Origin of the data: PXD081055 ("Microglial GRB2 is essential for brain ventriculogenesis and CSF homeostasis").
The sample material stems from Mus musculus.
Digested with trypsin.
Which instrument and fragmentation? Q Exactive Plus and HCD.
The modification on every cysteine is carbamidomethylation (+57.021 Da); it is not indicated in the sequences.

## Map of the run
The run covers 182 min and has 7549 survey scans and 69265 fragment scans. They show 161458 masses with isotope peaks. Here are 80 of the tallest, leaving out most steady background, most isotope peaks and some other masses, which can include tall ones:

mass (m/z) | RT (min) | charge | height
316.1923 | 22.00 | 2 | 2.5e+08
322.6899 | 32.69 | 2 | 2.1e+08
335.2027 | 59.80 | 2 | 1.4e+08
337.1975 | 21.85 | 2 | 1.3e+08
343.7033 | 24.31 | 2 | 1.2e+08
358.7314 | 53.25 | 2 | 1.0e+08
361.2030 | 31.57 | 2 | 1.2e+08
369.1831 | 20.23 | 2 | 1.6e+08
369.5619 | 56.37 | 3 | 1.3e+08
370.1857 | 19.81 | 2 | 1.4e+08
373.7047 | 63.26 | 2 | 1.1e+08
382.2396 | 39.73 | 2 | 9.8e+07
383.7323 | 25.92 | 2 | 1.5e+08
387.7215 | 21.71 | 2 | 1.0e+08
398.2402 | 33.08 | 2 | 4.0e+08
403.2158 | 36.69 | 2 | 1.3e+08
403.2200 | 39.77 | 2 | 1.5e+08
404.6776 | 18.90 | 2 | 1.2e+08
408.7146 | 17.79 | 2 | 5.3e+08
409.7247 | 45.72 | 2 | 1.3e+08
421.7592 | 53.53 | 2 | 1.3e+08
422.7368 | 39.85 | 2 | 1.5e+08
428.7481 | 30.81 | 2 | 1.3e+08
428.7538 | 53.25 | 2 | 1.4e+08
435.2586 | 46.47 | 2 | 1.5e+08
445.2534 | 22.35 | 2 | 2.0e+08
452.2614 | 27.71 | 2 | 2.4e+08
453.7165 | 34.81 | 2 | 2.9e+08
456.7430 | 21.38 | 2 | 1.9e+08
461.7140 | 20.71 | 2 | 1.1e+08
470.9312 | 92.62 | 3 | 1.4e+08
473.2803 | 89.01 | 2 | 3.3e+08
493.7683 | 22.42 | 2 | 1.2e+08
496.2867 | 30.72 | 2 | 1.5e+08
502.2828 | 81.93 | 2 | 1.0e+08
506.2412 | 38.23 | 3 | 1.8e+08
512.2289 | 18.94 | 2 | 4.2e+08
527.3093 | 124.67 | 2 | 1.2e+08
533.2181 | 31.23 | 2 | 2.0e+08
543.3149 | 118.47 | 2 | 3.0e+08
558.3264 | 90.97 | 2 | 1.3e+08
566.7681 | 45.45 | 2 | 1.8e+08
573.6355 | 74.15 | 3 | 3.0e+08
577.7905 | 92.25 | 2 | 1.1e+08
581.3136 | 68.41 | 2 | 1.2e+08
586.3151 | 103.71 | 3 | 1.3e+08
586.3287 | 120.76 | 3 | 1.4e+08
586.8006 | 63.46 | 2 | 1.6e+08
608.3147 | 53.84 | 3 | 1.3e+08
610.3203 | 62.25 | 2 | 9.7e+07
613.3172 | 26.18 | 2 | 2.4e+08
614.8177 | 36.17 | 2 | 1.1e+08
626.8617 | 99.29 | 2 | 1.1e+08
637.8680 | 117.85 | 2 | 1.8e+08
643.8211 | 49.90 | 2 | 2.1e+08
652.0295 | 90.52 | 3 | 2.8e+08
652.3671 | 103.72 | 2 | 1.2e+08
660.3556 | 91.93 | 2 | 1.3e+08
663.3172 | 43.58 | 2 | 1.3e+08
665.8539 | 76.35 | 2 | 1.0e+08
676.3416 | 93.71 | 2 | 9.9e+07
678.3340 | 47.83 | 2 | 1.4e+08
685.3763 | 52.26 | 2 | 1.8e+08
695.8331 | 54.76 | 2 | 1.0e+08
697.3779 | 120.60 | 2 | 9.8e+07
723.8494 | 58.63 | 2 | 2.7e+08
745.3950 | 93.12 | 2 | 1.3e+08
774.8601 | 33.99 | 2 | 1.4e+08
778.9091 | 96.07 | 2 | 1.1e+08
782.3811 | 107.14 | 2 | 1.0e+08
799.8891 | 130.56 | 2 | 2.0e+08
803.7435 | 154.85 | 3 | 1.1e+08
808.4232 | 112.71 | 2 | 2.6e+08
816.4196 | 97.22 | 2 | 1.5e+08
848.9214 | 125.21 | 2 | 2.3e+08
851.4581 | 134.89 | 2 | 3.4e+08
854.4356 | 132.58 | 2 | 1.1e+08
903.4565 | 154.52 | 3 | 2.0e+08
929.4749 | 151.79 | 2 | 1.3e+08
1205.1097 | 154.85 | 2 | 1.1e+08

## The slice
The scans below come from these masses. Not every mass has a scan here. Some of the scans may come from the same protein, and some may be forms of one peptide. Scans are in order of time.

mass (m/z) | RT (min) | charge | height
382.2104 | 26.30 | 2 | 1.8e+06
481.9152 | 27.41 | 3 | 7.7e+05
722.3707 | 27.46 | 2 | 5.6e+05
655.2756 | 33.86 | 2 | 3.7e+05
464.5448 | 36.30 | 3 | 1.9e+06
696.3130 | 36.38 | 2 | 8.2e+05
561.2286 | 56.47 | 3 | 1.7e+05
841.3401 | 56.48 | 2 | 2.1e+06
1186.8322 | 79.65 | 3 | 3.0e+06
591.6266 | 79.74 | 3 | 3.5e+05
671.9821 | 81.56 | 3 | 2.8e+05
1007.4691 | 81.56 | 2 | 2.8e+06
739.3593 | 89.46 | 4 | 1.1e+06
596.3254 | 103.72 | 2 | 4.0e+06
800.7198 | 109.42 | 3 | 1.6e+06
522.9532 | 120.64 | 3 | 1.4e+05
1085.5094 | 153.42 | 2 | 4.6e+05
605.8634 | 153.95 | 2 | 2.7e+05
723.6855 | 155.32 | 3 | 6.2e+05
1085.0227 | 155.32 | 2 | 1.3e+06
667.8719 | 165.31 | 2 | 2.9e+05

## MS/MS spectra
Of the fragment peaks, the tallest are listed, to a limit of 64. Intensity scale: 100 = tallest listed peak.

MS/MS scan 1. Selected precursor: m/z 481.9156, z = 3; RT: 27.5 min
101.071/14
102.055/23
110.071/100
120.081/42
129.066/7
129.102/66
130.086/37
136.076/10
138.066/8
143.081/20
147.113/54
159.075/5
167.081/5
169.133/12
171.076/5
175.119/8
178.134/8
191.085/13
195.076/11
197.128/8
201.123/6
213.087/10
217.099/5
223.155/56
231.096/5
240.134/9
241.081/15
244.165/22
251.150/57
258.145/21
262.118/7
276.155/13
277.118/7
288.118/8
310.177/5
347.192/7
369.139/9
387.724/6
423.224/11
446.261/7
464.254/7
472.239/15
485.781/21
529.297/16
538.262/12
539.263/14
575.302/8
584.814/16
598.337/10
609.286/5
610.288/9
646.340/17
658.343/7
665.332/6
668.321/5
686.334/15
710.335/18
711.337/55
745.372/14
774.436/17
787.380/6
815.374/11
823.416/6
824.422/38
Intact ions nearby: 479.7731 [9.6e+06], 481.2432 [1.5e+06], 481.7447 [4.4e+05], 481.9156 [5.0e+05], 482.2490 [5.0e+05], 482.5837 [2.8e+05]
Peptide: EEQSPVKAEVAEK
Estimated probability: 0.99
Lower-ranked matches: none found
Annotation:
101.071/14 [imm. Q]
102.055/23 [a1]
110.071/100 [?]
120.081/42 [?]
129.066/7 [?]
129.102/66 [y1-H2O]
130.086/37 [y1-NH3]
136.076/10 [?]
138.066/8 [?]
143.081/20 [?]
147.113/54 [y1]
159.075/5 [?]
167.081/5 [?]
169.133/12 [?]
171.076/5 [?]
175.119/8 [?]
178.134/8 [?]
191.085/13 [?]
195.076/11 [?]
197.128/8 [?]
201.123/6 [?]
213.087/10 [?]
217.099/5 [?]
223.155/56 [?]
231.096/5 [a2]
240.134/9 [?]
241.081/15 [b2-H2O]
244.165/22 [?]
251.150/57 [?]
258.145/21 [y2-H2O]
262.118/7 [?]
276.155/13 [y2]
277.118/7 [?]
288.118/8 [?]
310.177/5 [?]
347.192/7 [y3]
369.139/9 [b3-H2O]
387.724/6 [y7²⁺]
423.224/11 [?]
446.261/7 [y4]
464.254/7 [?]
472.239/15 [?]
485.781/21 [y9²⁺]
529.297/16 [y10²⁺]
538.262/12 [?]
539.263/14 [?]
575.302/8 [y5]
584.814/16 [y11-NH3²⁺]
598.337/10 [?]
609.286/5 [?]
610.288/9 [?]
646.340/17 [y6]
658.343/7 [?]
665.332/6 [?]
668.321/5 [?]
686.334/15 [?]
710.335/18 [?]
711.337/55 [?]
745.372/14 [?]
774.436/17 [y7]
787.380/6 [?]
815.374/11 [?]
823.416/6 [?]
824.422/38 [?]
Probable co-eluting peptide: HLTGEFEK/2 at m/z 480.74, with b2 251.150, y3 423.224, b5 538.262, y5 609.286, y6 710.335, y7 823.416

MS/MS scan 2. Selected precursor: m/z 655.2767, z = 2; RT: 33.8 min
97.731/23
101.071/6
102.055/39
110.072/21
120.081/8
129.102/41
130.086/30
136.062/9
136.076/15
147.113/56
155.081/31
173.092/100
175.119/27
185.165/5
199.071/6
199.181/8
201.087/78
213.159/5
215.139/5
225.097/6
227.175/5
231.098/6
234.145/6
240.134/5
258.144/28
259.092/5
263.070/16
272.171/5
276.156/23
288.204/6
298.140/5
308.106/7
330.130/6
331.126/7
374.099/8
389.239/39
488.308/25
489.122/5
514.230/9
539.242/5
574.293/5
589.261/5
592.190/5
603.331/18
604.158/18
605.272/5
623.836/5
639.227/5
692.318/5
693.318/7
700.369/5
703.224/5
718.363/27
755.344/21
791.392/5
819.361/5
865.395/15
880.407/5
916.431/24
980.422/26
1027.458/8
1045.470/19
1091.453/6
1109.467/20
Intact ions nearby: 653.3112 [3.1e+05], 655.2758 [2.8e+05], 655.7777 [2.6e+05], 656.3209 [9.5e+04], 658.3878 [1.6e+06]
Peptide: AEEDM(+15.99)DDVLEK
Estimated probability: 0.99
Lower-ranked matches: none found
Annotation:
97.731/23 [?]
101.071/6 [?]
102.055/39 [imm. E]
110.072/21 [?]
120.081/8 [?]
129.102/41 [y1-H2O]
130.086/30 [y1-NH3]
136.062/9 [?]
136.076/15 [?]
147.113/56 [y1]
155.081/31 [?]
173.092/100 [a2]
175.119/27 [?]
185.165/5 [int. VL-CO]
199.071/6 [?]
199.181/8 [?]
201.087/78 [b2]
213.159/5 [int. VL]
215.139/5 [?]
225.097/6 [?]
227.175/5 [?]
231.098/6 [int. EE-CO]
234.145/6 [?]
240.134/5 [?]
258.144/28 [y2-H2O]
259.092/5 [int. EE]
263.070/16 [int. DM(+15.99)]
272.171/5 [?]
276.156/23 [y2]
288.204/6 [?]
298.140/5 [?]
308.106/7 [?]
330.130/6 [b3]
331.126/7 [?]
374.099/8 [?]
389.239/39 [y3]
488.308/25 [y4]
489.122/5 [?]
514.230/9 [?]
539.242/5 [?]
574.293/5 [?]
589.261/5 [?]
592.190/5 [b5]
603.331/18 [y5]
604.158/18 [?]
605.272/5 [?]
623.836/5 [?]
639.227/5 [?]
692.318/5 [?]
693.318/7 [?]
700.369/5 [?]
703.224/5 [?]
718.363/27 [y6]
755.344/21 [?]
791.392/5 [?]
819.361/5 [?]
865.395/15 [y7]
880.407/5 [?]
916.431/24 [?]
980.422/26 [y8]
1027.458/8 [?]
1045.470/19 [y9-CH4SO]
1091.453/6 [y9-H2O]
1109.467/20 [y9]

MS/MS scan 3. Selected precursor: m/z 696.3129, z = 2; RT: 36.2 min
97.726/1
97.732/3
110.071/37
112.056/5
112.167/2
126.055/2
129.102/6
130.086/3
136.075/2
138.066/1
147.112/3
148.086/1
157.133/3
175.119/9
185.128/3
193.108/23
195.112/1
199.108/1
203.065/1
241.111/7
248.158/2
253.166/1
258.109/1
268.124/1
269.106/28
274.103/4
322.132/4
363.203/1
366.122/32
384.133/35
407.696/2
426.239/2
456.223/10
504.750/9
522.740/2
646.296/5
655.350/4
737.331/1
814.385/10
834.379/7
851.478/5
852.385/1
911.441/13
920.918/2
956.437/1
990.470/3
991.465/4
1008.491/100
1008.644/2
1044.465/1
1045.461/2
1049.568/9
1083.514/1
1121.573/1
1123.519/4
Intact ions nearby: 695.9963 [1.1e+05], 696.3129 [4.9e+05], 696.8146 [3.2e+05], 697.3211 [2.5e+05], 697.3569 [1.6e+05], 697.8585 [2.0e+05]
Peptide: HMDPPPAPMQDR
Estimated probability: 0.99
Lower-ranked matches: none found
Annotation:
97.726/1 [?]
97.732/3 [?]
110.071/37 [imm. H]
112.056/5 [?]
112.167/2 [?]
126.055/2 [?]
129.102/6 [?]
130.086/3 [?]
136.075/2 [?]
138.066/1 [?]
147.112/3 [?]
148.086/1 [?]
157.133/3 [?]
175.119/9 [y1]
185.128/3 [?]
193.108/23 [?]
195.112/1 [int. PP]
199.108/1 [?]
203.065/1 [?]
241.111/7 [a2]
248.158/2 [?]
253.166/1 [?]
258.109/1 [?]
268.124/1 [?]
269.106/28 [b2]
274.103/4 [?]
322.132/4 [?]
363.203/1 [int. PPPA]
366.122/32 [b3-H2O]
384.133/35 [b3]
407.696/2 [y7²⁺]
426.239/2 [?]
456.223/10 [y8²⁺]
504.750/9 [y9²⁺]
522.740/2 [?]
646.296/5 [y5]
655.350/4 [?]
737.331/1 [?]
814.385/10 [y7]
834.379/7 [?]
851.478/5 [?]
852.385/1 [?]
911.441/13 [y8]
920.918/2 [?]
956.437/1 [?]
990.470/3 [?]
991.465/4 [y9-NH3]
1008.491/100 [y9]
1008.644/2 [?]
1044.465/1 [?]
1045.461/2 [?]
1049.568/9 [?]
1083.514/1 [?]
1121.573/1 [?]
1123.519/4 [y10]

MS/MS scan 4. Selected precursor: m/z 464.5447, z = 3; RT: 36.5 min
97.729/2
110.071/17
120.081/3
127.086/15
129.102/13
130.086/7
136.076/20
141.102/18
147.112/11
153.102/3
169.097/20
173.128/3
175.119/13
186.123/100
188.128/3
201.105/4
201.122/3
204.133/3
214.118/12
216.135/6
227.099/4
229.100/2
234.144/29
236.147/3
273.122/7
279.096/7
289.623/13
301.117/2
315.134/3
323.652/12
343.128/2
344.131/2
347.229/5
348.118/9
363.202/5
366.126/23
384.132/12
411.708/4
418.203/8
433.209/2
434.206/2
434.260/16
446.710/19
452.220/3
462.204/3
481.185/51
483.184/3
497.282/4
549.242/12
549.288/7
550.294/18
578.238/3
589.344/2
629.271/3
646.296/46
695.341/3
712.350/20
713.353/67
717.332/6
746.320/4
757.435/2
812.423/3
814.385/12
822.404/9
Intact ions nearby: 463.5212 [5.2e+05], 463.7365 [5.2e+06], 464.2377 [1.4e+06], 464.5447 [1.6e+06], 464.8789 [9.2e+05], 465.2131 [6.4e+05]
Same neutral mass as scan 3, at another charge and at about the same time. Recurring here: that scan's b3, y1, y5 and y7.
Peptide: HMDPPPAPMQDR
Estimated probability: 0.99
Lower-ranked matches: none found
Annotation:
97.729/2 [?]
110.071/17 [imm. H]
120.081/3 [?]
127.086/15 [?]
129.102/13 [?]
130.086/7 [?]
136.076/20 [?]
141.102/18 [?]
147.112/11 [?]
153.102/3 [?]
169.097/20 [?]
173.128/3 [?]
175.119/13 [y1]
186.123/100 [?]
188.128/3 [?]
201.105/4 [?]
201.122/3 [?]
204.133/3 [?]
214.118/12 [?]
216.135/6 [?]
227.099/4 [?]
229.100/2 [?]
234.144/29 [?]
236.147/3 [?]
273.122/7 [y2-NH3]
279.096/7 [?]
289.623/13 [b5²⁺]
301.117/2 [?]
315.134/3 [?]
323.652/12 [y5²⁺]
343.128/2 [?]
344.131/2 [?]
347.229/5 [?]
348.118/9 [?]
363.202/5 [int. PPPA]
366.126/23 [b3-H2O]
384.132/12 [b3]
411.708/4 [?]
418.203/8 [y3]
433.209/2 [?]
434.206/2 [?]
434.260/16 [?]
446.710/19 [?]
452.220/3 [?]
462.204/3 [?]
481.185/51 [b4]
483.184/3 [?]
497.282/4 [?]
549.242/12 [y4]
549.288/7 [?]
550.294/18 [?]
578.238/3 [b5]
589.344/2 [?]
629.271/3 [y5-NH3]
646.296/46 [y5]
695.341/3 [?]
712.350/20 [?]
713.353/67 [?]
717.332/6 [y6]
746.320/4 [b7]
757.435/2 [?]
812.423/3 [?]
814.385/12 [y7]
822.404/9 [?]
Probable co-eluting peptide: NVYDSISK/2 at m/z 463.23, with y1 147.112, b2 214.118, y2 234.144, y3 347.229, y4 434.260, y5 549.288, y6 712.350

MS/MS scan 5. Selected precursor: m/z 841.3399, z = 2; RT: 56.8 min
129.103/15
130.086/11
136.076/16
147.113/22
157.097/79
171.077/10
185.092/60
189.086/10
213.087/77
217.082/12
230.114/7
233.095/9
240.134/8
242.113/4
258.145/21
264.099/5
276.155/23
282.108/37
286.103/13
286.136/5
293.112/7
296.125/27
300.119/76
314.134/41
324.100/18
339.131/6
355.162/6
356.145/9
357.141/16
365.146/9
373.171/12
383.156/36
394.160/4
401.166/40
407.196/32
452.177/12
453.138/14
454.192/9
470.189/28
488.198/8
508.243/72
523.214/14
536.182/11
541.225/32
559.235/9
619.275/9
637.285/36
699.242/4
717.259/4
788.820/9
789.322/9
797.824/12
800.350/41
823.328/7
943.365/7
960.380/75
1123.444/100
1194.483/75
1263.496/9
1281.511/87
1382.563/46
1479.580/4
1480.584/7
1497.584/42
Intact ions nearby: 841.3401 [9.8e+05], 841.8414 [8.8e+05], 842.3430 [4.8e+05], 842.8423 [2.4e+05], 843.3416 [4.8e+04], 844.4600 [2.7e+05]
Peptide: SPDTSAYCYETMEK
Estimated probability: 0.99
Lower-ranked matches: none found
Annotation:
129.103/15 [y1-H2O]
130.086/11 [y1-NH3]
136.076/16 [imm. Y]
147.113/22 [y1]
157.097/79 [a2]
171.077/10 [int. TS-H2O]
185.092/60 [b2]
189.086/10 [int. TS]
213.087/77 [int. PD]
217.082/12 [int. DT]
230.114/7 [?]
233.095/9 [int. TM]
240.134/8 [?]
242.113/4 [?]
258.145/21 [y2-H2O]
264.099/5 [?]
276.155/23 [y2]
282.108/37 [b3-H2O]
286.103/13 [?]
286.136/5 [?]
293.112/7 [int. YE]
296.125/27 [int. PDT-H2O]
300.119/76 [b3]
314.134/41 [int. PDT]
324.100/18 [int. YC]
339.131/6 [?]
355.162/6 [?]
356.145/9 [?]
357.141/16 [?]
365.146/9 [?]
373.171/12 [a4]
383.156/36 [b4-H2O]
394.160/4 [int. YET]
401.166/40 [b4]
407.196/32 [y3]
452.177/12 [?]
453.138/14 [?]
454.192/9 [?]
470.189/28 [b5-H2O]
488.198/8 [b5]
508.243/72 [y4]
523.214/14 [?]
536.182/11 [?]
541.225/32 [b6-H2O]
559.235/9 [b6]
619.275/9 [y5-H2O]
637.285/36 [y5]
699.242/4 [?]
717.259/4 [?]
788.820/9 [y13-H2O²⁺]
789.322/9 [y13-H2O²⁺+i]
797.824/12 [y13²⁺]
800.350/41 [y6]
823.328/7 [?]
943.365/7 [?]
960.380/75 [y7]
1123.444/100 [y8]
1194.483/75 [y9]
1263.496/9 [y10-H2O]
1281.511/87 [y10]
1382.563/46 [y11]
1479.580/4 [y12-H2O]
1480.584/7 [y12-H2O+i]
1497.584/42 [y12]

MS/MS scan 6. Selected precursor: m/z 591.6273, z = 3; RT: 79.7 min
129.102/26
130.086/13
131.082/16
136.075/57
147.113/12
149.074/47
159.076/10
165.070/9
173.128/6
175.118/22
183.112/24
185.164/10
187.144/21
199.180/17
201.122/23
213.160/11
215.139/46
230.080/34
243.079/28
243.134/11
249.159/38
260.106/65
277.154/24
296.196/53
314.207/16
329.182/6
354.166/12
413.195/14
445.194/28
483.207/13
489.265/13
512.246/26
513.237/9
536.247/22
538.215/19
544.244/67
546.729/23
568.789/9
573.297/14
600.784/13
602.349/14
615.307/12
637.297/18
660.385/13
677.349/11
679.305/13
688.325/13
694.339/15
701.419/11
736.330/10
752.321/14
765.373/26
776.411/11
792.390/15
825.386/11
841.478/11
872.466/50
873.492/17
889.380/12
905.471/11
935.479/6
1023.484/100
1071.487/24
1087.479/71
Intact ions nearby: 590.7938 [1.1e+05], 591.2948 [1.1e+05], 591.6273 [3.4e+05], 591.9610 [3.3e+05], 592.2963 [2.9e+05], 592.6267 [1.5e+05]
Peptide: MQVTLIPTHDSEVM(+15.99)R
Estimated probability: 0.99
Lower-ranked matches: none found
Annotation:
129.102/26 [?]
130.086/13 [?]
131.082/16 [?]
136.075/57 [?]
147.113/12 [?]
149.074/47 [?]
159.076/10 [?]
165.070/9 [?]
173.128/6 [?]
175.118/22 [y1]
183.112/24 [?]
185.164/10 [?]
187.144/21 [?]
199.180/17 [?]
201.122/23 [?]
213.160/11 [?]
215.139/46 [?]
230.080/34 [?]
243.079/28 [b2-NH3]
243.134/11 [?]
249.159/38 [?]
260.106/65 [b2]
277.154/24 [?]
296.196/53 [int. VTL-H2O]
314.207/16 [int. VTL]
329.182/6 [int. QVT]
354.166/12 [?]
413.195/14 [y7-CH4SO²⁺]
445.194/28 [y7²⁺]
483.207/13 [?]
489.265/13 [?]
512.246/26 [y9-CH4SO²⁺]
513.237/9 [?]
536.247/22 [?]
538.215/19 [?]
544.244/67 [y9²⁺]
546.729/23 [?]
568.789/9 [b10²⁺]
573.297/14 [y5-CH4SO]
600.784/13 [y10²⁺]
602.349/14 [?]
615.307/12 [?]
637.297/18 [y5]
660.385/13 [?]
677.349/11 [?]
679.305/13 [?]
688.325/13 [y6-CH4SO]
694.339/15 [?]
701.419/11 [?]
736.330/10 [?]
752.321/14 [y6]
765.373/26 [?]
776.411/11 [?]
792.390/15 [?]
825.386/11 [y7-CH4SO]
841.478/11 [?]
872.466/50 [?]
873.492/17 [?]
889.380/12 [y7]
905.471/11 [?]
935.479/6 [?]
1023.484/100 [y9-CH4SO]
1071.487/24 [?]
1087.479/71 [y9]

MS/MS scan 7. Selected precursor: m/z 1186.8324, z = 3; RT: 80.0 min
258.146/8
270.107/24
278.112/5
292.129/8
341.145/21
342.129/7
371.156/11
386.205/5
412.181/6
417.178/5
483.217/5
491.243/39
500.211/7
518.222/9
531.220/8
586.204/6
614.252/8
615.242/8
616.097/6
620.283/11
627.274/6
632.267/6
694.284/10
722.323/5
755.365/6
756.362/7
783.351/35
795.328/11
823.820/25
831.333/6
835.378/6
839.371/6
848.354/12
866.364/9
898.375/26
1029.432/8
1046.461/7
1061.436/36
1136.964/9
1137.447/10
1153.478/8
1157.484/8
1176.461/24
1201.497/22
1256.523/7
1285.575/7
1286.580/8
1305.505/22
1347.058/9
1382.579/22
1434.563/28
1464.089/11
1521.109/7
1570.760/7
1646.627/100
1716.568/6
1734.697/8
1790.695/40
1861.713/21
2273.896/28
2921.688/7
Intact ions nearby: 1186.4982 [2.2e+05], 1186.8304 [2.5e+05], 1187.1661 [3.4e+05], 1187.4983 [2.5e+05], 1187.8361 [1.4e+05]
Peptide: TPGDFNYAYQKPEN(+0.98)AAGSPDEEDYDYESQEK
Estimated probability: 0.80
Lower-ranked matches: anything else (0.20)
Annotation:
258.146/8 [y2-H2O]
270.107/24 [int. PGD]
278.112/5 [int. NY]
292.129/8 [int. YQ]
341.145/21 [?]
342.129/7 [int. PEN(+0.98)]
371.156/11 [b4]
386.205/5 [y3-H2O]
412.181/6 [?]
417.178/5 [int. PGDF]
483.217/5 [?]
491.243/39 [y4]
500.211/7 [b5-H2O]
518.222/9 [b5]
531.220/8 [y8²⁺]
586.204/6 [?]
614.252/8 [b6-H2O]
615.242/8 [b6-NH3]
616.097/6 [?]
620.283/11 [y5]
627.274/6 [?]
632.267/6 [b6]
694.284/10 [int. PGDFNY]
722.323/5 [?]
755.365/6 [?]
756.362/7 [?]
783.351/35 [y6]
795.328/11 [b7]
823.820/25 [y13²⁺]
831.333/6 [?]
835.378/6 [?]
839.371/6 [?]
848.354/12 [b8-H2O]
866.364/9 [b8]
898.375/26 [y7]
1029.432/8 [b9]
1046.461/7 [?]
1061.436/36 [y8]
1136.964/9 [?]
1137.447/10 [y20²⁺]
1153.478/8 [?]
1157.484/8 [b10]
1176.461/24 [y9]
1201.497/22 [y21²⁺]
1256.523/7 [y22-H2O²⁺]
1285.575/7 [b11]
1286.580/8 [b11+i]
1305.505/22 [y10]
1347.058/9 [y23²⁺]
1382.579/22 [y24²⁺]
1434.563/28 [y11]
1464.089/11 [y25²⁺]
1521.109/7 [y26²⁺]
1570.760/7 [?]
1646.627/100 [y13]
1716.568/6 [?]
1734.697/8 [?]
1790.695/40 [y15]
1861.713/21 [y16]
2273.896/28 [y20]
2921.688/7 [?]

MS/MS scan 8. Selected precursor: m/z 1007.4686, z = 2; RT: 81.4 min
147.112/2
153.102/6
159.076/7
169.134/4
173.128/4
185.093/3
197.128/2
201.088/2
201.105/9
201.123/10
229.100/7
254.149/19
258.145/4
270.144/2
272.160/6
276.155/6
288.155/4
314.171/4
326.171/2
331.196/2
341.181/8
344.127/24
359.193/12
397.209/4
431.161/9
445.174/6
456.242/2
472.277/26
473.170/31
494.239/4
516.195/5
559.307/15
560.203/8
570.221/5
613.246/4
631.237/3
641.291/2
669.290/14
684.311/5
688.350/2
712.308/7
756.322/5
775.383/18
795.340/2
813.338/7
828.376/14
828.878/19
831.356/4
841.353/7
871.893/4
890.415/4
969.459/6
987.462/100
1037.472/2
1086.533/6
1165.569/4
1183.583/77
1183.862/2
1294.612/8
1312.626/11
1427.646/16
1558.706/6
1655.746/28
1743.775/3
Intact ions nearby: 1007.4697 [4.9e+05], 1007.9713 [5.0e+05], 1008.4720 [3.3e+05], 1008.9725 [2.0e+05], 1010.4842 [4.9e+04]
Peptide: ASLSPMDEPVPDSESPVEK
Estimated probability: 0.99
Lower-ranked matches: none found
Annotation:
147.112/2 [y1]
153.102/6 [?]
159.076/7 [b2]
169.134/4 [int. PV-CO]
173.128/4 [int. SL-CO]
185.093/3 [int. SP]
197.128/2 [int. PV]
201.088/2 [?]
201.105/9 [int. PM-CO]
201.123/10 [int. SL]
229.100/7 [int. PM]
254.149/19 [b3-H2O]
258.145/4 [y2-H2O]
270.144/2 [int. SLS-H2O]
272.160/6 [b3]
276.155/6 [y2]
288.155/4 [int. SLS]
314.171/4 [?]
326.171/2 [int. EPV]
331.196/2 [a4]
341.181/8 [b4-H2O]
344.127/24 [int. PMD]
359.193/12 [b4]
397.209/4 [?]
431.161/9 [int. SPMD]
445.174/6 [?]
456.242/2 [b5]
472.277/26 [y4]
473.170/31 [int. PMDE]
494.239/4 [y9²⁺]
516.195/5 [int. PDSES]
559.307/15 [y5]
560.203/8 [?]
570.221/5 [int. PMDEP]
613.246/4 [int. PDSESP]
631.237/3 [?]
641.291/2 [?]
669.290/14 [int. PMDEPV]
684.311/5 [?]
688.350/2 [y6]
712.308/7 [?]
756.322/5 [?]
775.383/18 [y7]
795.340/2 [?]
813.338/7 [b8-H2O]
828.376/14 [y15²⁺]
828.878/19 [y15²⁺+i]
831.356/4 [b8]
841.353/7 [?]
871.893/4 [y16²⁺]
890.415/4 [y8]
969.459/6 [y9-H2O]
987.462/100 [y9]
1037.472/2 [?]
1086.533/6 [y10]
1165.569/4 [y11-H2O]
1183.583/77 [y11]
1183.862/2 [?]
1294.612/8 [y12-H2O]
1312.626/11 [y12]
1427.646/16 [y13]
1558.706/6 [y14]
1655.746/28 [y15]
1743.775/3 [?]

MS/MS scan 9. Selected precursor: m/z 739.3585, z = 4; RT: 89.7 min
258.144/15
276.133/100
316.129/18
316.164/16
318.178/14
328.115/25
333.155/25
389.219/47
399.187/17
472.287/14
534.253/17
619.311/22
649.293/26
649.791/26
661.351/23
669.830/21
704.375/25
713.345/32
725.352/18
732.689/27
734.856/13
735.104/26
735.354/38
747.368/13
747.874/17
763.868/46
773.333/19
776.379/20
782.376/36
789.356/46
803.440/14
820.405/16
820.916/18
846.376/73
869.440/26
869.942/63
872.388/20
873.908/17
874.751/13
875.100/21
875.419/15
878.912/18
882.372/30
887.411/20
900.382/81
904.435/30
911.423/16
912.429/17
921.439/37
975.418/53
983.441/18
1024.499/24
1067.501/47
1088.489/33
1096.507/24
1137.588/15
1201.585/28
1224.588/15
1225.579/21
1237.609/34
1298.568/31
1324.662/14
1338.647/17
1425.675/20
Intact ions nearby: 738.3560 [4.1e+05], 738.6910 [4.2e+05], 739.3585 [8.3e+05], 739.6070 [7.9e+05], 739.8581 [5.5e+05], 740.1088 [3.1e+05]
Peptide: QGFPDRESPVSDLTSTGLYQDKQEEK
Estimated probability: 0.90
Lower-ranked matches: none found
Annotation:
258.144/15 [y2-H2O]
276.133/100 [?]
316.129/18 [b3-NH3]
316.164/16 [?]
318.178/14 [?]
328.115/25 [?]
333.155/25 [b3]
389.219/47 [?]
399.187/17 [int. PVSD]
472.287/14 [?]
534.253/17 [y8²⁺]
619.311/22 [y10²⁺]
649.293/26 [b12-H2O²⁺]
649.791/26 [b12-NH3²⁺]
661.351/23 [y5]
669.830/21 [y11²⁺]
704.375/25 [?]
713.345/32 [y12²⁺]
725.352/18 [?]
732.689/27 [?]
734.856/13 [parent-H2O⁴⁺]
735.104/26 [parent-NH3⁴⁺]
735.354/38 [parent-NH3⁴⁺+i]
747.368/13 [?]
747.874/17 [?]
763.868/46 [y13²⁺]
773.333/19 [?]
776.379/20 [y6]
782.376/36 [?]
789.356/46 [?]
803.440/14 [?]
820.405/16 [y14²⁺]
820.916/18 [?]
846.376/73 [?]
869.440/26 [?]
869.942/63 [?]
872.388/20 [?]
873.908/17 [?]
874.751/13 [y23³⁺]
875.100/21 [?]
875.419/15 [?]
878.912/18 [b17-H2O²⁺]
882.372/30 [?]
887.411/20 [y7-NH3]
900.382/81 [b8-NH3]
904.435/30 [y7]
911.423/16 [?]
912.429/17 [y16-H2O²⁺]
921.439/37 [y16²⁺]
975.418/53 [?]
983.441/18 [?]
1024.499/24 [?]
1067.501/47 [y8]
1088.489/33 [?]
1096.507/24 [b10-NH3]
1137.588/15 [?]
1201.585/28 [?]
1224.588/15 [?]
1225.579/21 [?]
1237.609/34 [y10]
1298.568/31 [b12-NH3]
1324.662/14 [?]
1338.647/17 [y11]
1425.675/20 [y12]
Probable co-eluting peptide: FQILEGPPESM(+15.99)GR/2 at m/z 738.86, with b2 276.133, b3 389.219, y7 789.356, y8 846.376, y9 975.418, y11 1201.585

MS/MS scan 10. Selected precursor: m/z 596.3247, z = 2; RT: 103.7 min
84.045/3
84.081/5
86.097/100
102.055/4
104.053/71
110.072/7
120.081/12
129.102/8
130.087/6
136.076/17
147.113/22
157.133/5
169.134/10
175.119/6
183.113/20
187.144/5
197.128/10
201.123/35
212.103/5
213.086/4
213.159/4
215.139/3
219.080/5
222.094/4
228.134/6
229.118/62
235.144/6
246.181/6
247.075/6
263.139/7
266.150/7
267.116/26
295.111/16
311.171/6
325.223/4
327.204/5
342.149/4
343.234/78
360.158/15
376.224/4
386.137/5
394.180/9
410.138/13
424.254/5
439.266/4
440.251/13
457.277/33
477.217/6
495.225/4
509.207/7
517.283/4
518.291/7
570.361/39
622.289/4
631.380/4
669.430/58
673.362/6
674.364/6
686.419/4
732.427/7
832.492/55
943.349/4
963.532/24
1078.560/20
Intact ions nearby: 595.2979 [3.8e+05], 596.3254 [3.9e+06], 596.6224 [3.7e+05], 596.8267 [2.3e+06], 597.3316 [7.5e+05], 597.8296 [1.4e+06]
Peptide: LDMYVLNPVK
Estimated probability: 0.99
Lower-ranked matches: none found
Annotation:
84.045/3 [?]
84.081/5 [imm. K-NH3]
86.097/100 [imm. L/I]
102.055/4 [?]
104.053/71 [imm. M]
110.072/7 [?]
120.081/12 [?]
129.102/8 [y1-H2O]
130.087/6 [y1-NH3]
136.076/17 [imm. Y]
147.113/22 [y1]
157.133/5 [?]
169.134/10 [int. PV-CO]
175.119/6 [?]
183.113/20 [?]
187.144/5 [?]
197.128/10 [int. PV]
201.123/35 [a2]
212.103/5 [int. NP]
213.086/4 [?]
213.159/4 [int. VL]
215.139/3 [?]
219.080/5 [int. DM-CO]
222.094/4 [?]
228.134/6 [int. LN]
229.118/62 [b2]
235.144/6 [int. YV-CO]
246.181/6 [y2]
247.075/6 [int. DM]
263.139/7 [int. YV]
266.150/7 [?]
267.116/26 [int. MY-CO]
295.111/16 [int. MY]
311.171/6 [int. NPV]
325.223/4 [y3-H2O]
327.204/5 [int. VLN]
342.149/4 [b3-H2O]
343.234/78 [y3]
360.158/15 [b3]
376.224/4 [int. YVL]
386.137/5 [?]
394.180/9 [int. MYV]
410.138/13 [int. DMY]
424.254/5 [int. VLNP]
439.266/4 [y4-H2O]
440.251/13 [y4-NH3]
457.277/33 [y4]
477.217/6 [?]
495.225/4 [?]
509.207/7 [int. DMYV]
517.283/4 [?]
518.291/7 [?]
570.361/39 [y5]
622.289/4 [b5]
631.380/4 [?]
669.430/58 [y6]
673.362/6 [?]
674.364/6 [?]
686.419/4 [?]
732.427/7 [?]
832.492/55 [y7]
943.349/4 [?]
963.532/24 [y8]
1078.560/20 [y9]

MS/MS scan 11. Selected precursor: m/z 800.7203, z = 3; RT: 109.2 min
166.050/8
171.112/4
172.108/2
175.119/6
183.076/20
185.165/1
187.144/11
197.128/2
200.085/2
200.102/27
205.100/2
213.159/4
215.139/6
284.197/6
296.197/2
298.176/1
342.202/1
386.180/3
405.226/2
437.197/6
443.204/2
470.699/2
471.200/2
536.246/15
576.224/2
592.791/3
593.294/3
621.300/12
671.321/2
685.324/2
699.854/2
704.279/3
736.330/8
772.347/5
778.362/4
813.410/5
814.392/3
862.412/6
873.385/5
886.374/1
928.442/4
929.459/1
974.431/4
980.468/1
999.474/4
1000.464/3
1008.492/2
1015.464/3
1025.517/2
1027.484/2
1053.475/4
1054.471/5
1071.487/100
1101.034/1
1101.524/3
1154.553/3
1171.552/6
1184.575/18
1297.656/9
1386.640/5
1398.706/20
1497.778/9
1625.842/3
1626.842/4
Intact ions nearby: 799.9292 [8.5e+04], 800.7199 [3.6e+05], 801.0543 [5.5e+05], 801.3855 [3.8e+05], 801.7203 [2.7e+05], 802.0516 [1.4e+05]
Peptide: AQWGSNMQVTLIPTHDSEVMR
Estimated probability: 0.99
Lower-ranked matches: none found
Annotation:
166.050/8 [?]
171.112/4 [?]
172.108/2 [a2]
175.119/6 [y1]
183.076/20 [b2-NH3]
185.165/1 [?]
187.144/11 [int. TL-CO]
197.128/2 [int. TL-H2O]
200.085/2 [?]
200.102/27 [b2]
205.100/2 [?]
213.159/4 [?]
215.139/6 [int. TL]
284.197/6 [?]
296.197/2 [?]
298.176/1 [?]
342.202/1 [?]
386.180/3 [b3]
405.226/2 [y3]
437.197/6 [y7²⁺]
443.204/2 [b4]
470.699/2 [?]
471.200/2 [?]
536.246/15 [y9²⁺]
576.224/2 [?]
592.791/3 [y10²⁺]
593.294/3 [y10²⁺+i]
621.300/12 [y5]
671.321/2 [?]
685.324/2 [?]
699.854/2 [y12²⁺]
704.279/3 [?]
736.330/8 [y6]
772.347/5 [?]
778.362/4 [?]
813.410/5 [y14²⁺]
814.392/3 [?]
862.412/6 [?]
873.385/5 [y7]
886.374/1 [?]
928.442/4 [?]
929.459/1 [?]
974.431/4 [y8]
980.468/1 [?]
999.474/4 [y18-NH3²⁺]
1000.464/3 [?]
1008.492/2 [?]
1015.464/3 [?]
1025.517/2 [?]
1027.484/2 [?]
1053.475/4 [y9-H2O]
1054.471/5 [y9-NH3]
1071.487/100 [y9]
1101.034/1 [y19²⁺]
1101.524/3 [?]
1154.553/3 [?]
1171.552/6 [?]
1184.575/18 [y10]
1297.656/9 [y11]
1386.640/5 [?]
1398.706/20 [y12]
1497.778/9 [y13]
1625.842/3 [y14]
1626.842/4 [y14+i]

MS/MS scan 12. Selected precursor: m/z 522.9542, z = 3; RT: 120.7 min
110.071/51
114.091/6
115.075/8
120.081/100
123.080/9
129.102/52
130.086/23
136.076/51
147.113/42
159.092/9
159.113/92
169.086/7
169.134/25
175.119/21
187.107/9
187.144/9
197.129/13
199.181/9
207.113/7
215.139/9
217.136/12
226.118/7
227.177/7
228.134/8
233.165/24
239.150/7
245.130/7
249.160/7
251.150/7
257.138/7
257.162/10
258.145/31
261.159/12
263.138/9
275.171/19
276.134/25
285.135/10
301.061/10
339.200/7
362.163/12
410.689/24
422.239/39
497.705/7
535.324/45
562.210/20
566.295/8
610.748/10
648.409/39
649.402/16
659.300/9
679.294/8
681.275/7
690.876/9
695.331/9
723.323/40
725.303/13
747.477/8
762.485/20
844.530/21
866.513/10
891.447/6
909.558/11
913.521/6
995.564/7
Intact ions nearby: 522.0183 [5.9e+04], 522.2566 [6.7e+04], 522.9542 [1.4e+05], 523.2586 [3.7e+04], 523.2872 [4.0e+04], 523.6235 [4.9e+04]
Peptide: SVGNTIEPVILFQK plus a sodium ion in place of a proton (+21.982 Da), site not determined
Estimated probability: 0.90
Lower-ranked matches: none found
Annotation:
110.071/51 [?]
114.091/6 [?]
115.075/8 [?]
120.081/100 [imm. F]
123.080/9 [?]
129.102/52 [y1-H2O]
130.086/23 [y1-NH3]
136.076/51 [?]
147.113/42 [y1]
159.092/9 [?]
159.113/92 [a2]
169.086/7 [?]
169.134/25 [int. PV-CO]
175.119/21 [?]
187.107/9 [b2]
187.144/9 [int. TI-CO]
197.129/13 [int. PV]
199.181/9 [int. IL-CO]
207.113/7 [?]
215.139/9 [int. TI]
217.136/12 [?]
226.118/7 [b3-H2O]
227.177/7 [int. IL]
228.134/8 [?]
233.165/24 [int. LF-CO]
239.150/7 [?]
245.130/7 [?]
249.160/7 [?]
251.150/7 [?]
257.138/7 [?]
257.162/10 [y2-H2O]
258.145/31 [y2-NH3]
261.159/12 [int. LF]
263.138/9 [?]
275.171/19 [y2]
276.134/25 [int. FQ]
285.135/10 [?]
301.061/10 [?]
339.200/7 [?]
362.163/12 [?]
410.689/24 [?]
422.239/39 [y3]
497.705/7 [?]
535.324/45 [y4]
562.210/20 [?]
566.295/8 [?]
610.748/10 [?]
648.409/39 [y5]
649.402/16 [?]
659.300/9 [?]
679.294/8 [?]
681.275/7 [?]
690.876/9 [y12²⁺]
695.331/9 [a7]
723.323/40 [b7]
725.303/13 [?]
747.477/8 [y6]
762.485/20 [?]
844.530/21 [y7]
866.513/10 [?]
891.447/6 [?]
909.558/11 [?]
913.521/6 [?]
995.564/7 [y8]

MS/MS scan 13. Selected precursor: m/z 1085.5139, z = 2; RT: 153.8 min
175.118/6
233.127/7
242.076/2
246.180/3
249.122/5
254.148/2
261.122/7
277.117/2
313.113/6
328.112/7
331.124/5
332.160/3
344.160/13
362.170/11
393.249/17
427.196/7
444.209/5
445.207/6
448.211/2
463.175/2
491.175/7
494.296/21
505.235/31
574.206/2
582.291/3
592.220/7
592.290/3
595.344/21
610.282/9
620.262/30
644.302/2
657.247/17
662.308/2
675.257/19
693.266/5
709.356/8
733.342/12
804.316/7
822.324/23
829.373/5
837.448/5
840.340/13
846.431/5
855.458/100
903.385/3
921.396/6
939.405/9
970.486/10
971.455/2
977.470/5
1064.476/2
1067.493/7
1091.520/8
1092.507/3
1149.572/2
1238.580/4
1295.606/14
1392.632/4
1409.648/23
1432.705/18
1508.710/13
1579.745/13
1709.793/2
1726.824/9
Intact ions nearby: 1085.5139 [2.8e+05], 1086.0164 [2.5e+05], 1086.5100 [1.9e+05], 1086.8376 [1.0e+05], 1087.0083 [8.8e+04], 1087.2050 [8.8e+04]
Peptide: GDSALFAVNGFNMLIN(+0.98)GGSER
Estimated probability: 0.99
Lower-ranked matches: none found
Annotation:
175.118/6 [y1]
233.127/7 [?]
242.076/2 [b3-H2O]
246.180/3 [?]
249.122/5 [?]
254.148/2 [?]
261.122/7 [?]
277.117/2 [?]
313.113/6 [b4-H2O]
328.112/7 [?]
331.124/5 [b4]
332.160/3 [?]
344.160/13 [?]
362.170/11 [?]
393.249/17 [?]
427.196/7 [?]
444.209/5 [b5]
445.207/6 [?]
448.211/2 [y4]
463.175/2 [?]
491.175/7 [?]
494.296/21 [?]
505.235/31 [y5]
574.206/2 [?]
582.291/3 [?]
592.220/7 [?]
592.290/3 [?]
595.344/21 [?]
610.282/9 [?]
620.262/30 [y6]
644.302/2 [b7-H2O]
657.247/17 [?]
662.308/2 [b7]
675.257/19 [?]
693.266/5 [?]
709.356/8 [?]
733.342/12 [y7]
804.316/7 [?]
822.324/23 [?]
829.373/5 [?]
837.448/5 [?]
840.340/13 [?]
846.431/5 [y8]
855.458/100 [?]
903.385/3 [?]
921.396/6 [?]
939.405/9 [?]
970.486/10 [?]
971.455/2 [?]
977.470/5 [y9]
1064.476/2 [?]
1067.493/7 [?]
1091.520/8 [y10]
1092.507/3 [?]
1149.572/2 [?]
1238.580/4 [y11]
1295.606/14 [y12]
1392.632/4 [y13-NH3]
1409.648/23 [y13]
1432.705/18 [?]
1508.710/13 [y14]
1579.745/13 [y15]
1709.793/2 [y16-NH3]
1726.824/9 [y16]

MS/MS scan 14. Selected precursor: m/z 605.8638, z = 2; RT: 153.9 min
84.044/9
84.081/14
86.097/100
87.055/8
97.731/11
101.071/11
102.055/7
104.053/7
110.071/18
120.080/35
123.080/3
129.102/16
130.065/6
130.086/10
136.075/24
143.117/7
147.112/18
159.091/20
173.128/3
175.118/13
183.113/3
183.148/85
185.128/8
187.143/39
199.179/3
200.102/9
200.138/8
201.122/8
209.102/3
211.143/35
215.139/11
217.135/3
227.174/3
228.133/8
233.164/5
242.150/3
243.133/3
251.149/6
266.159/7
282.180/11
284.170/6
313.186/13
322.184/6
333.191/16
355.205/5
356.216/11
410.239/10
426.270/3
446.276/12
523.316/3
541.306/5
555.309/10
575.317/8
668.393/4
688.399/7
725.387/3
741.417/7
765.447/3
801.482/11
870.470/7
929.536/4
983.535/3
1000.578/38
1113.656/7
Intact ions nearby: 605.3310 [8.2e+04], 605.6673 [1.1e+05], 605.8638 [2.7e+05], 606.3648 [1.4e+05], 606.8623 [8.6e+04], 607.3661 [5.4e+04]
Peptide: PIAQLLELWK
Estimated probability: 0.99
Lower-ranked matches: none found
Annotation:
84.044/9 [imm. E-H2O]
84.081/14 [imm. K-NH3]
86.097/100 [imm. L/I]
87.055/8 [?]
97.731/11 [?]
101.071/11 [imm. Q]
102.055/7 [imm. E]
104.053/7 [?]
110.071/18 [?]
120.080/35 [?]
123.080/3 [?]
129.102/16 [y1-H2O]
130.065/6 [?]
130.086/10 [y1-NH3]
136.075/24 [?]
143.117/7 [?]
147.112/18 [y1]
159.091/20 [imm. W]
173.128/3 [?]
175.118/13 [?]
183.113/3 [?]
183.148/85 [a2]
185.128/8 [int. IA]
187.143/39 [?]
199.179/3 [int. LL-CO]
200.102/9 [int. AQ]
200.138/8 [?]
201.122/8 [?]
209.102/3 [?]
211.143/35 [b2]
215.139/11 [int. LE-CO]
217.135/3 [?]
227.174/3 [int. LL]
228.133/8 [?]
233.164/5 [?]
242.150/3 [int. QL]
243.133/3 [int. LE]
251.149/6 [?]
266.159/7 [?]
282.180/11 [b3]
284.170/6 [?]
313.186/13 [int. IAQ]
322.184/6 [?]
333.191/16 [y2]
355.205/5 [?]
356.216/11 [int. LLE]
410.239/10 [b4]
426.270/3 [int. IAQL]
446.276/12 [y3]
523.316/3 [?]
541.306/5 [?]
555.309/10 [?]
575.317/8 [y4]
668.393/4 [?]
688.399/7 [y5]
725.387/3 [?]
741.417/7 [?]
765.447/3 [b7]
801.482/11 [y6]
870.470/7 [?]
929.536/4 [y7]
983.535/3 [?]
1000.578/38 [y8]
1113.656/7 [y9]

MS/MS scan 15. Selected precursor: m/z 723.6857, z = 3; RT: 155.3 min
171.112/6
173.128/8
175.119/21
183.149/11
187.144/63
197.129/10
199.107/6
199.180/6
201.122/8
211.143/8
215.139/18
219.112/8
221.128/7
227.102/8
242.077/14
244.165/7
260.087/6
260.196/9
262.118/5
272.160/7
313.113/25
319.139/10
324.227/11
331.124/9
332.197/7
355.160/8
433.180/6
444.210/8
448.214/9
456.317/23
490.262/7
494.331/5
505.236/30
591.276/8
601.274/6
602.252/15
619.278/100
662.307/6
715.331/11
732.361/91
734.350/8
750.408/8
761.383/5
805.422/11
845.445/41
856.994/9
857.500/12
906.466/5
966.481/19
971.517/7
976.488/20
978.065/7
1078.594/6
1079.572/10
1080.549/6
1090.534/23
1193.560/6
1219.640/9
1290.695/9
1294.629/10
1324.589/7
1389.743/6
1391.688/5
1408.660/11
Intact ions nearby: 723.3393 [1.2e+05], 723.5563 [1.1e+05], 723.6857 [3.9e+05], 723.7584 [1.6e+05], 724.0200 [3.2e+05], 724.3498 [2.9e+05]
Relative to scan 13, the neutral mass is about 0.98 Da lighter. Recurring here: scan 13's b4, b5, b7, y1, y4 and y5. Moved by the same mass: scan 13's y6 to 619.278, y7 to 732.361, y8 to 845.445, y9 to 976.488, y10 to 1090.534.
Peptide: GDSALFAVNGFNMLINGGSER
Estimated probability: 0.99
Lower-ranked matches: none found
Annotation:
171.112/6 [int. AV]
173.128/8 [?]
175.119/21 [y1]
183.149/11 [?]
187.144/63 [?]
197.129/10 [?]
199.107/6 [?]
199.180/6 [?]
201.122/8 [?]
211.143/8 [?]
215.139/18 [?]
219.112/8 [int. FA]
221.128/7 [?]
227.102/8 [?]
242.077/14 [b3-H2O]
244.165/7 [?]
260.087/6 [b3]
260.196/9 [?]
262.118/5 [int. FN]
272.160/7 [int. SAL]
313.113/25 [b4-H2O]
319.139/10 [int. NGF]
324.227/11 [?]
331.124/9 [b4]
332.197/7 [int. ALF]
355.160/8 [?]
433.180/6 [int. NGFN]
444.210/8 [b5]
448.214/9 [y4]
456.317/23 [?]
490.262/7 [?]
494.331/5 [?]
505.236/30 [y5]
591.276/8 [b6]
601.274/6 [y6-H2O]
602.252/15 [y6-NH3]
619.278/100 [y6]
662.307/6 [b7]
715.331/11 [y7-NH3]
732.361/91 [y7]
734.350/8 [?]
750.408/8 [?]
761.383/5 [b8]
805.422/11 [?]
845.445/41 [y8]
856.994/9 [?]
857.500/12 [?]
906.466/5 [?]
966.481/19 [?]
971.517/7 [?]
976.488/20 [y9]
978.065/7 [?]
1078.594/6 [?]
1079.572/10 [?]
1080.549/6 [?]
1090.534/23 [y10]
1193.560/6 [b12]
1219.640/9 [?]
1290.695/9 [?]
1294.629/10 [y12]
1324.589/7 [b13]
1389.743/6 [?]
1391.688/5 [?]
1408.660/11 [y13]

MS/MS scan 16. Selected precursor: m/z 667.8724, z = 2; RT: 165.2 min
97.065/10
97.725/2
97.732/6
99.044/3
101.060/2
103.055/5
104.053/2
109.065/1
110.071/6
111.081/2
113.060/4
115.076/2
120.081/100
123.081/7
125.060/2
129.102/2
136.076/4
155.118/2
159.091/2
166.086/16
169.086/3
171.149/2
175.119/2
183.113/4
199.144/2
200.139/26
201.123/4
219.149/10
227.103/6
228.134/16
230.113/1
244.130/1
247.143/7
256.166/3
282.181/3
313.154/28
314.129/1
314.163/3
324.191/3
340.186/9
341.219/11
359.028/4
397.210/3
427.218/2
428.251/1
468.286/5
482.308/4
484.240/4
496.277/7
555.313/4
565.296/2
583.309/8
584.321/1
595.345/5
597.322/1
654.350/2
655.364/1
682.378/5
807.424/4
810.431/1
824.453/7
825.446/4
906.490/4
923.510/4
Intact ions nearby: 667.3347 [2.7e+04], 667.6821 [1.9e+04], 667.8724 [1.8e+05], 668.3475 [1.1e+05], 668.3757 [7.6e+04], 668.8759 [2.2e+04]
Peptide: NLISPELGVVFF
Estimated probability: 0.99
Lower-ranked matches: none found
Annotation:
97.065/10 [?]
97.725/2 [?]
97.732/6 [?]
99.044/3 [?]
101.060/2 [?]
103.055/5 [?]
104.053/2 [?]
109.065/1 [?]
110.071/6 [?]
111.081/2 [?]
113.060/4 [?]
115.076/2 [?]
120.081/100 [imm. F]
123.081/7 [?]
125.060/2 [?]
129.102/2 [?]
136.076/4 [?]
155.118/2 [?]
159.091/2 [?]
166.086/16 [y1]
169.086/3 [?]
171.149/2 [int. VV-CO]
175.119/2 [?]
183.113/4 [int. IS-H2O]
199.144/2 [int. VV]
200.139/26 [a2]
201.123/4 [int. IS]
219.149/10 [int. VF-CO]
227.103/6 [int. PE]
228.134/16 [b2]
230.113/1 [?]
244.130/1 [?]
247.143/7 [int. VF]
256.166/3 [int. GVV]
282.181/3 [?]
313.154/28 [y2]
314.129/1 [?]
314.163/3 [?]
324.191/3 [b3-NH3]
340.186/9 [int. PEL]
341.219/11 [b3]
359.028/4 [?]
397.210/3 [int. PELG]
427.218/2 [int. ISPE]
428.251/1 [b4]
468.286/5 [?]
482.308/4 [?]
484.240/4 [?]
496.277/7 [int. PELGV]
555.313/4 [?]
565.296/2 [?]
583.309/8 [?]
584.321/1 [?]
595.345/5 [int. PELGVV]
597.322/1 [?]
654.350/2 [b6]
655.364/1 [?]
682.378/5 [?]
807.424/4 [b8-NH3]
810.431/1 [y7]
824.453/7 [b8]
825.446/4 [?]
906.490/4 [b9-NH3]
923.510/4 [b9]

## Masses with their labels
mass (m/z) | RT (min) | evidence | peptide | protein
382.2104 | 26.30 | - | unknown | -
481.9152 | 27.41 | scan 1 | EEQSPVKAEVAEK | Map1b
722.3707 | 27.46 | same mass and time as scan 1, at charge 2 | EEQSPVKAEVAEK | Map1b
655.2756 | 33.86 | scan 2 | AEEDM(+15.99)DDVLEK | Map1b
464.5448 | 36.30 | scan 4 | HMDPPPAPMQDR | Map1b
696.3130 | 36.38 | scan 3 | HMDPPPAPMQDR | Map1b
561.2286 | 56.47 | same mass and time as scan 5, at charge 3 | SPDTSAYCYETMEK | Map1b
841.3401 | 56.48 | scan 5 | SPDTSAYCYETMEK | Map1b
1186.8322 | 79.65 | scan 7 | TPGDFNYAYQKPEN(+0.98)AAGSPDEEDYDYESQEK (uncertain) | Map1b, if the peptide is right
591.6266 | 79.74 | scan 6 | MQVTLIPTHDSEVM(+15.99)R | Map1b
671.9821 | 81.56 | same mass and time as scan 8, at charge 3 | ASLSPMDEPVPDSESPVEK | Map1b
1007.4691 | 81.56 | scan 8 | ASLSPMDEPVPDSESPVEK | Map1b
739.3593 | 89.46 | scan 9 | QGFPDRESPVSDLTSTGLYQDKQEEK | Map1b
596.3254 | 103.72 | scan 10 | LDMYVLNPVK | Map1a
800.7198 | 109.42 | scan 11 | AQWGSNMQVTLIPTHDSEVMR | Map1b
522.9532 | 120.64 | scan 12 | SVGNTIEPVILFQK + a sodium ion in place of a proton (+21.982 Da) (site open) | Map1b
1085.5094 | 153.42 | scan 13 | GDSALFAVNGFNMLIN(+0.98)GGSER | Map1b
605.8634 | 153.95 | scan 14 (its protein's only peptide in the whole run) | PIAQLLELWK | Rps6ka2 (rests on one peptide)
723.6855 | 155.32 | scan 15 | GDSALFAVNGFNMLINGGSER | Map1b
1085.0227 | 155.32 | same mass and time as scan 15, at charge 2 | GDSALFAVNGFNMLINGGSER | Map1b
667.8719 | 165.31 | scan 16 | NLISPELGVVFF | Map1a

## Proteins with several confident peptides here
- Scans 1, 2, 3, 4, 5, 6, 8, 9, 11, 12, 13 and 15: 10 peptides of Microtubule-associated protein 1B (Map1b, P14873). These scans cover residues 270-290, 401-414, 611-623, 997-1007, 1370-1388, 1431-1456, 2030-2043, 2193-2204 and 2406-2426 of its 2464 residues. Scan 7 may belong here too.
- Scans 10 and 16: 2 peptides of Microtubule-associated protein 1A (Map1a, Q9QYR6). These scans cover residues 126-137 and 198-207 of its 2776 residues.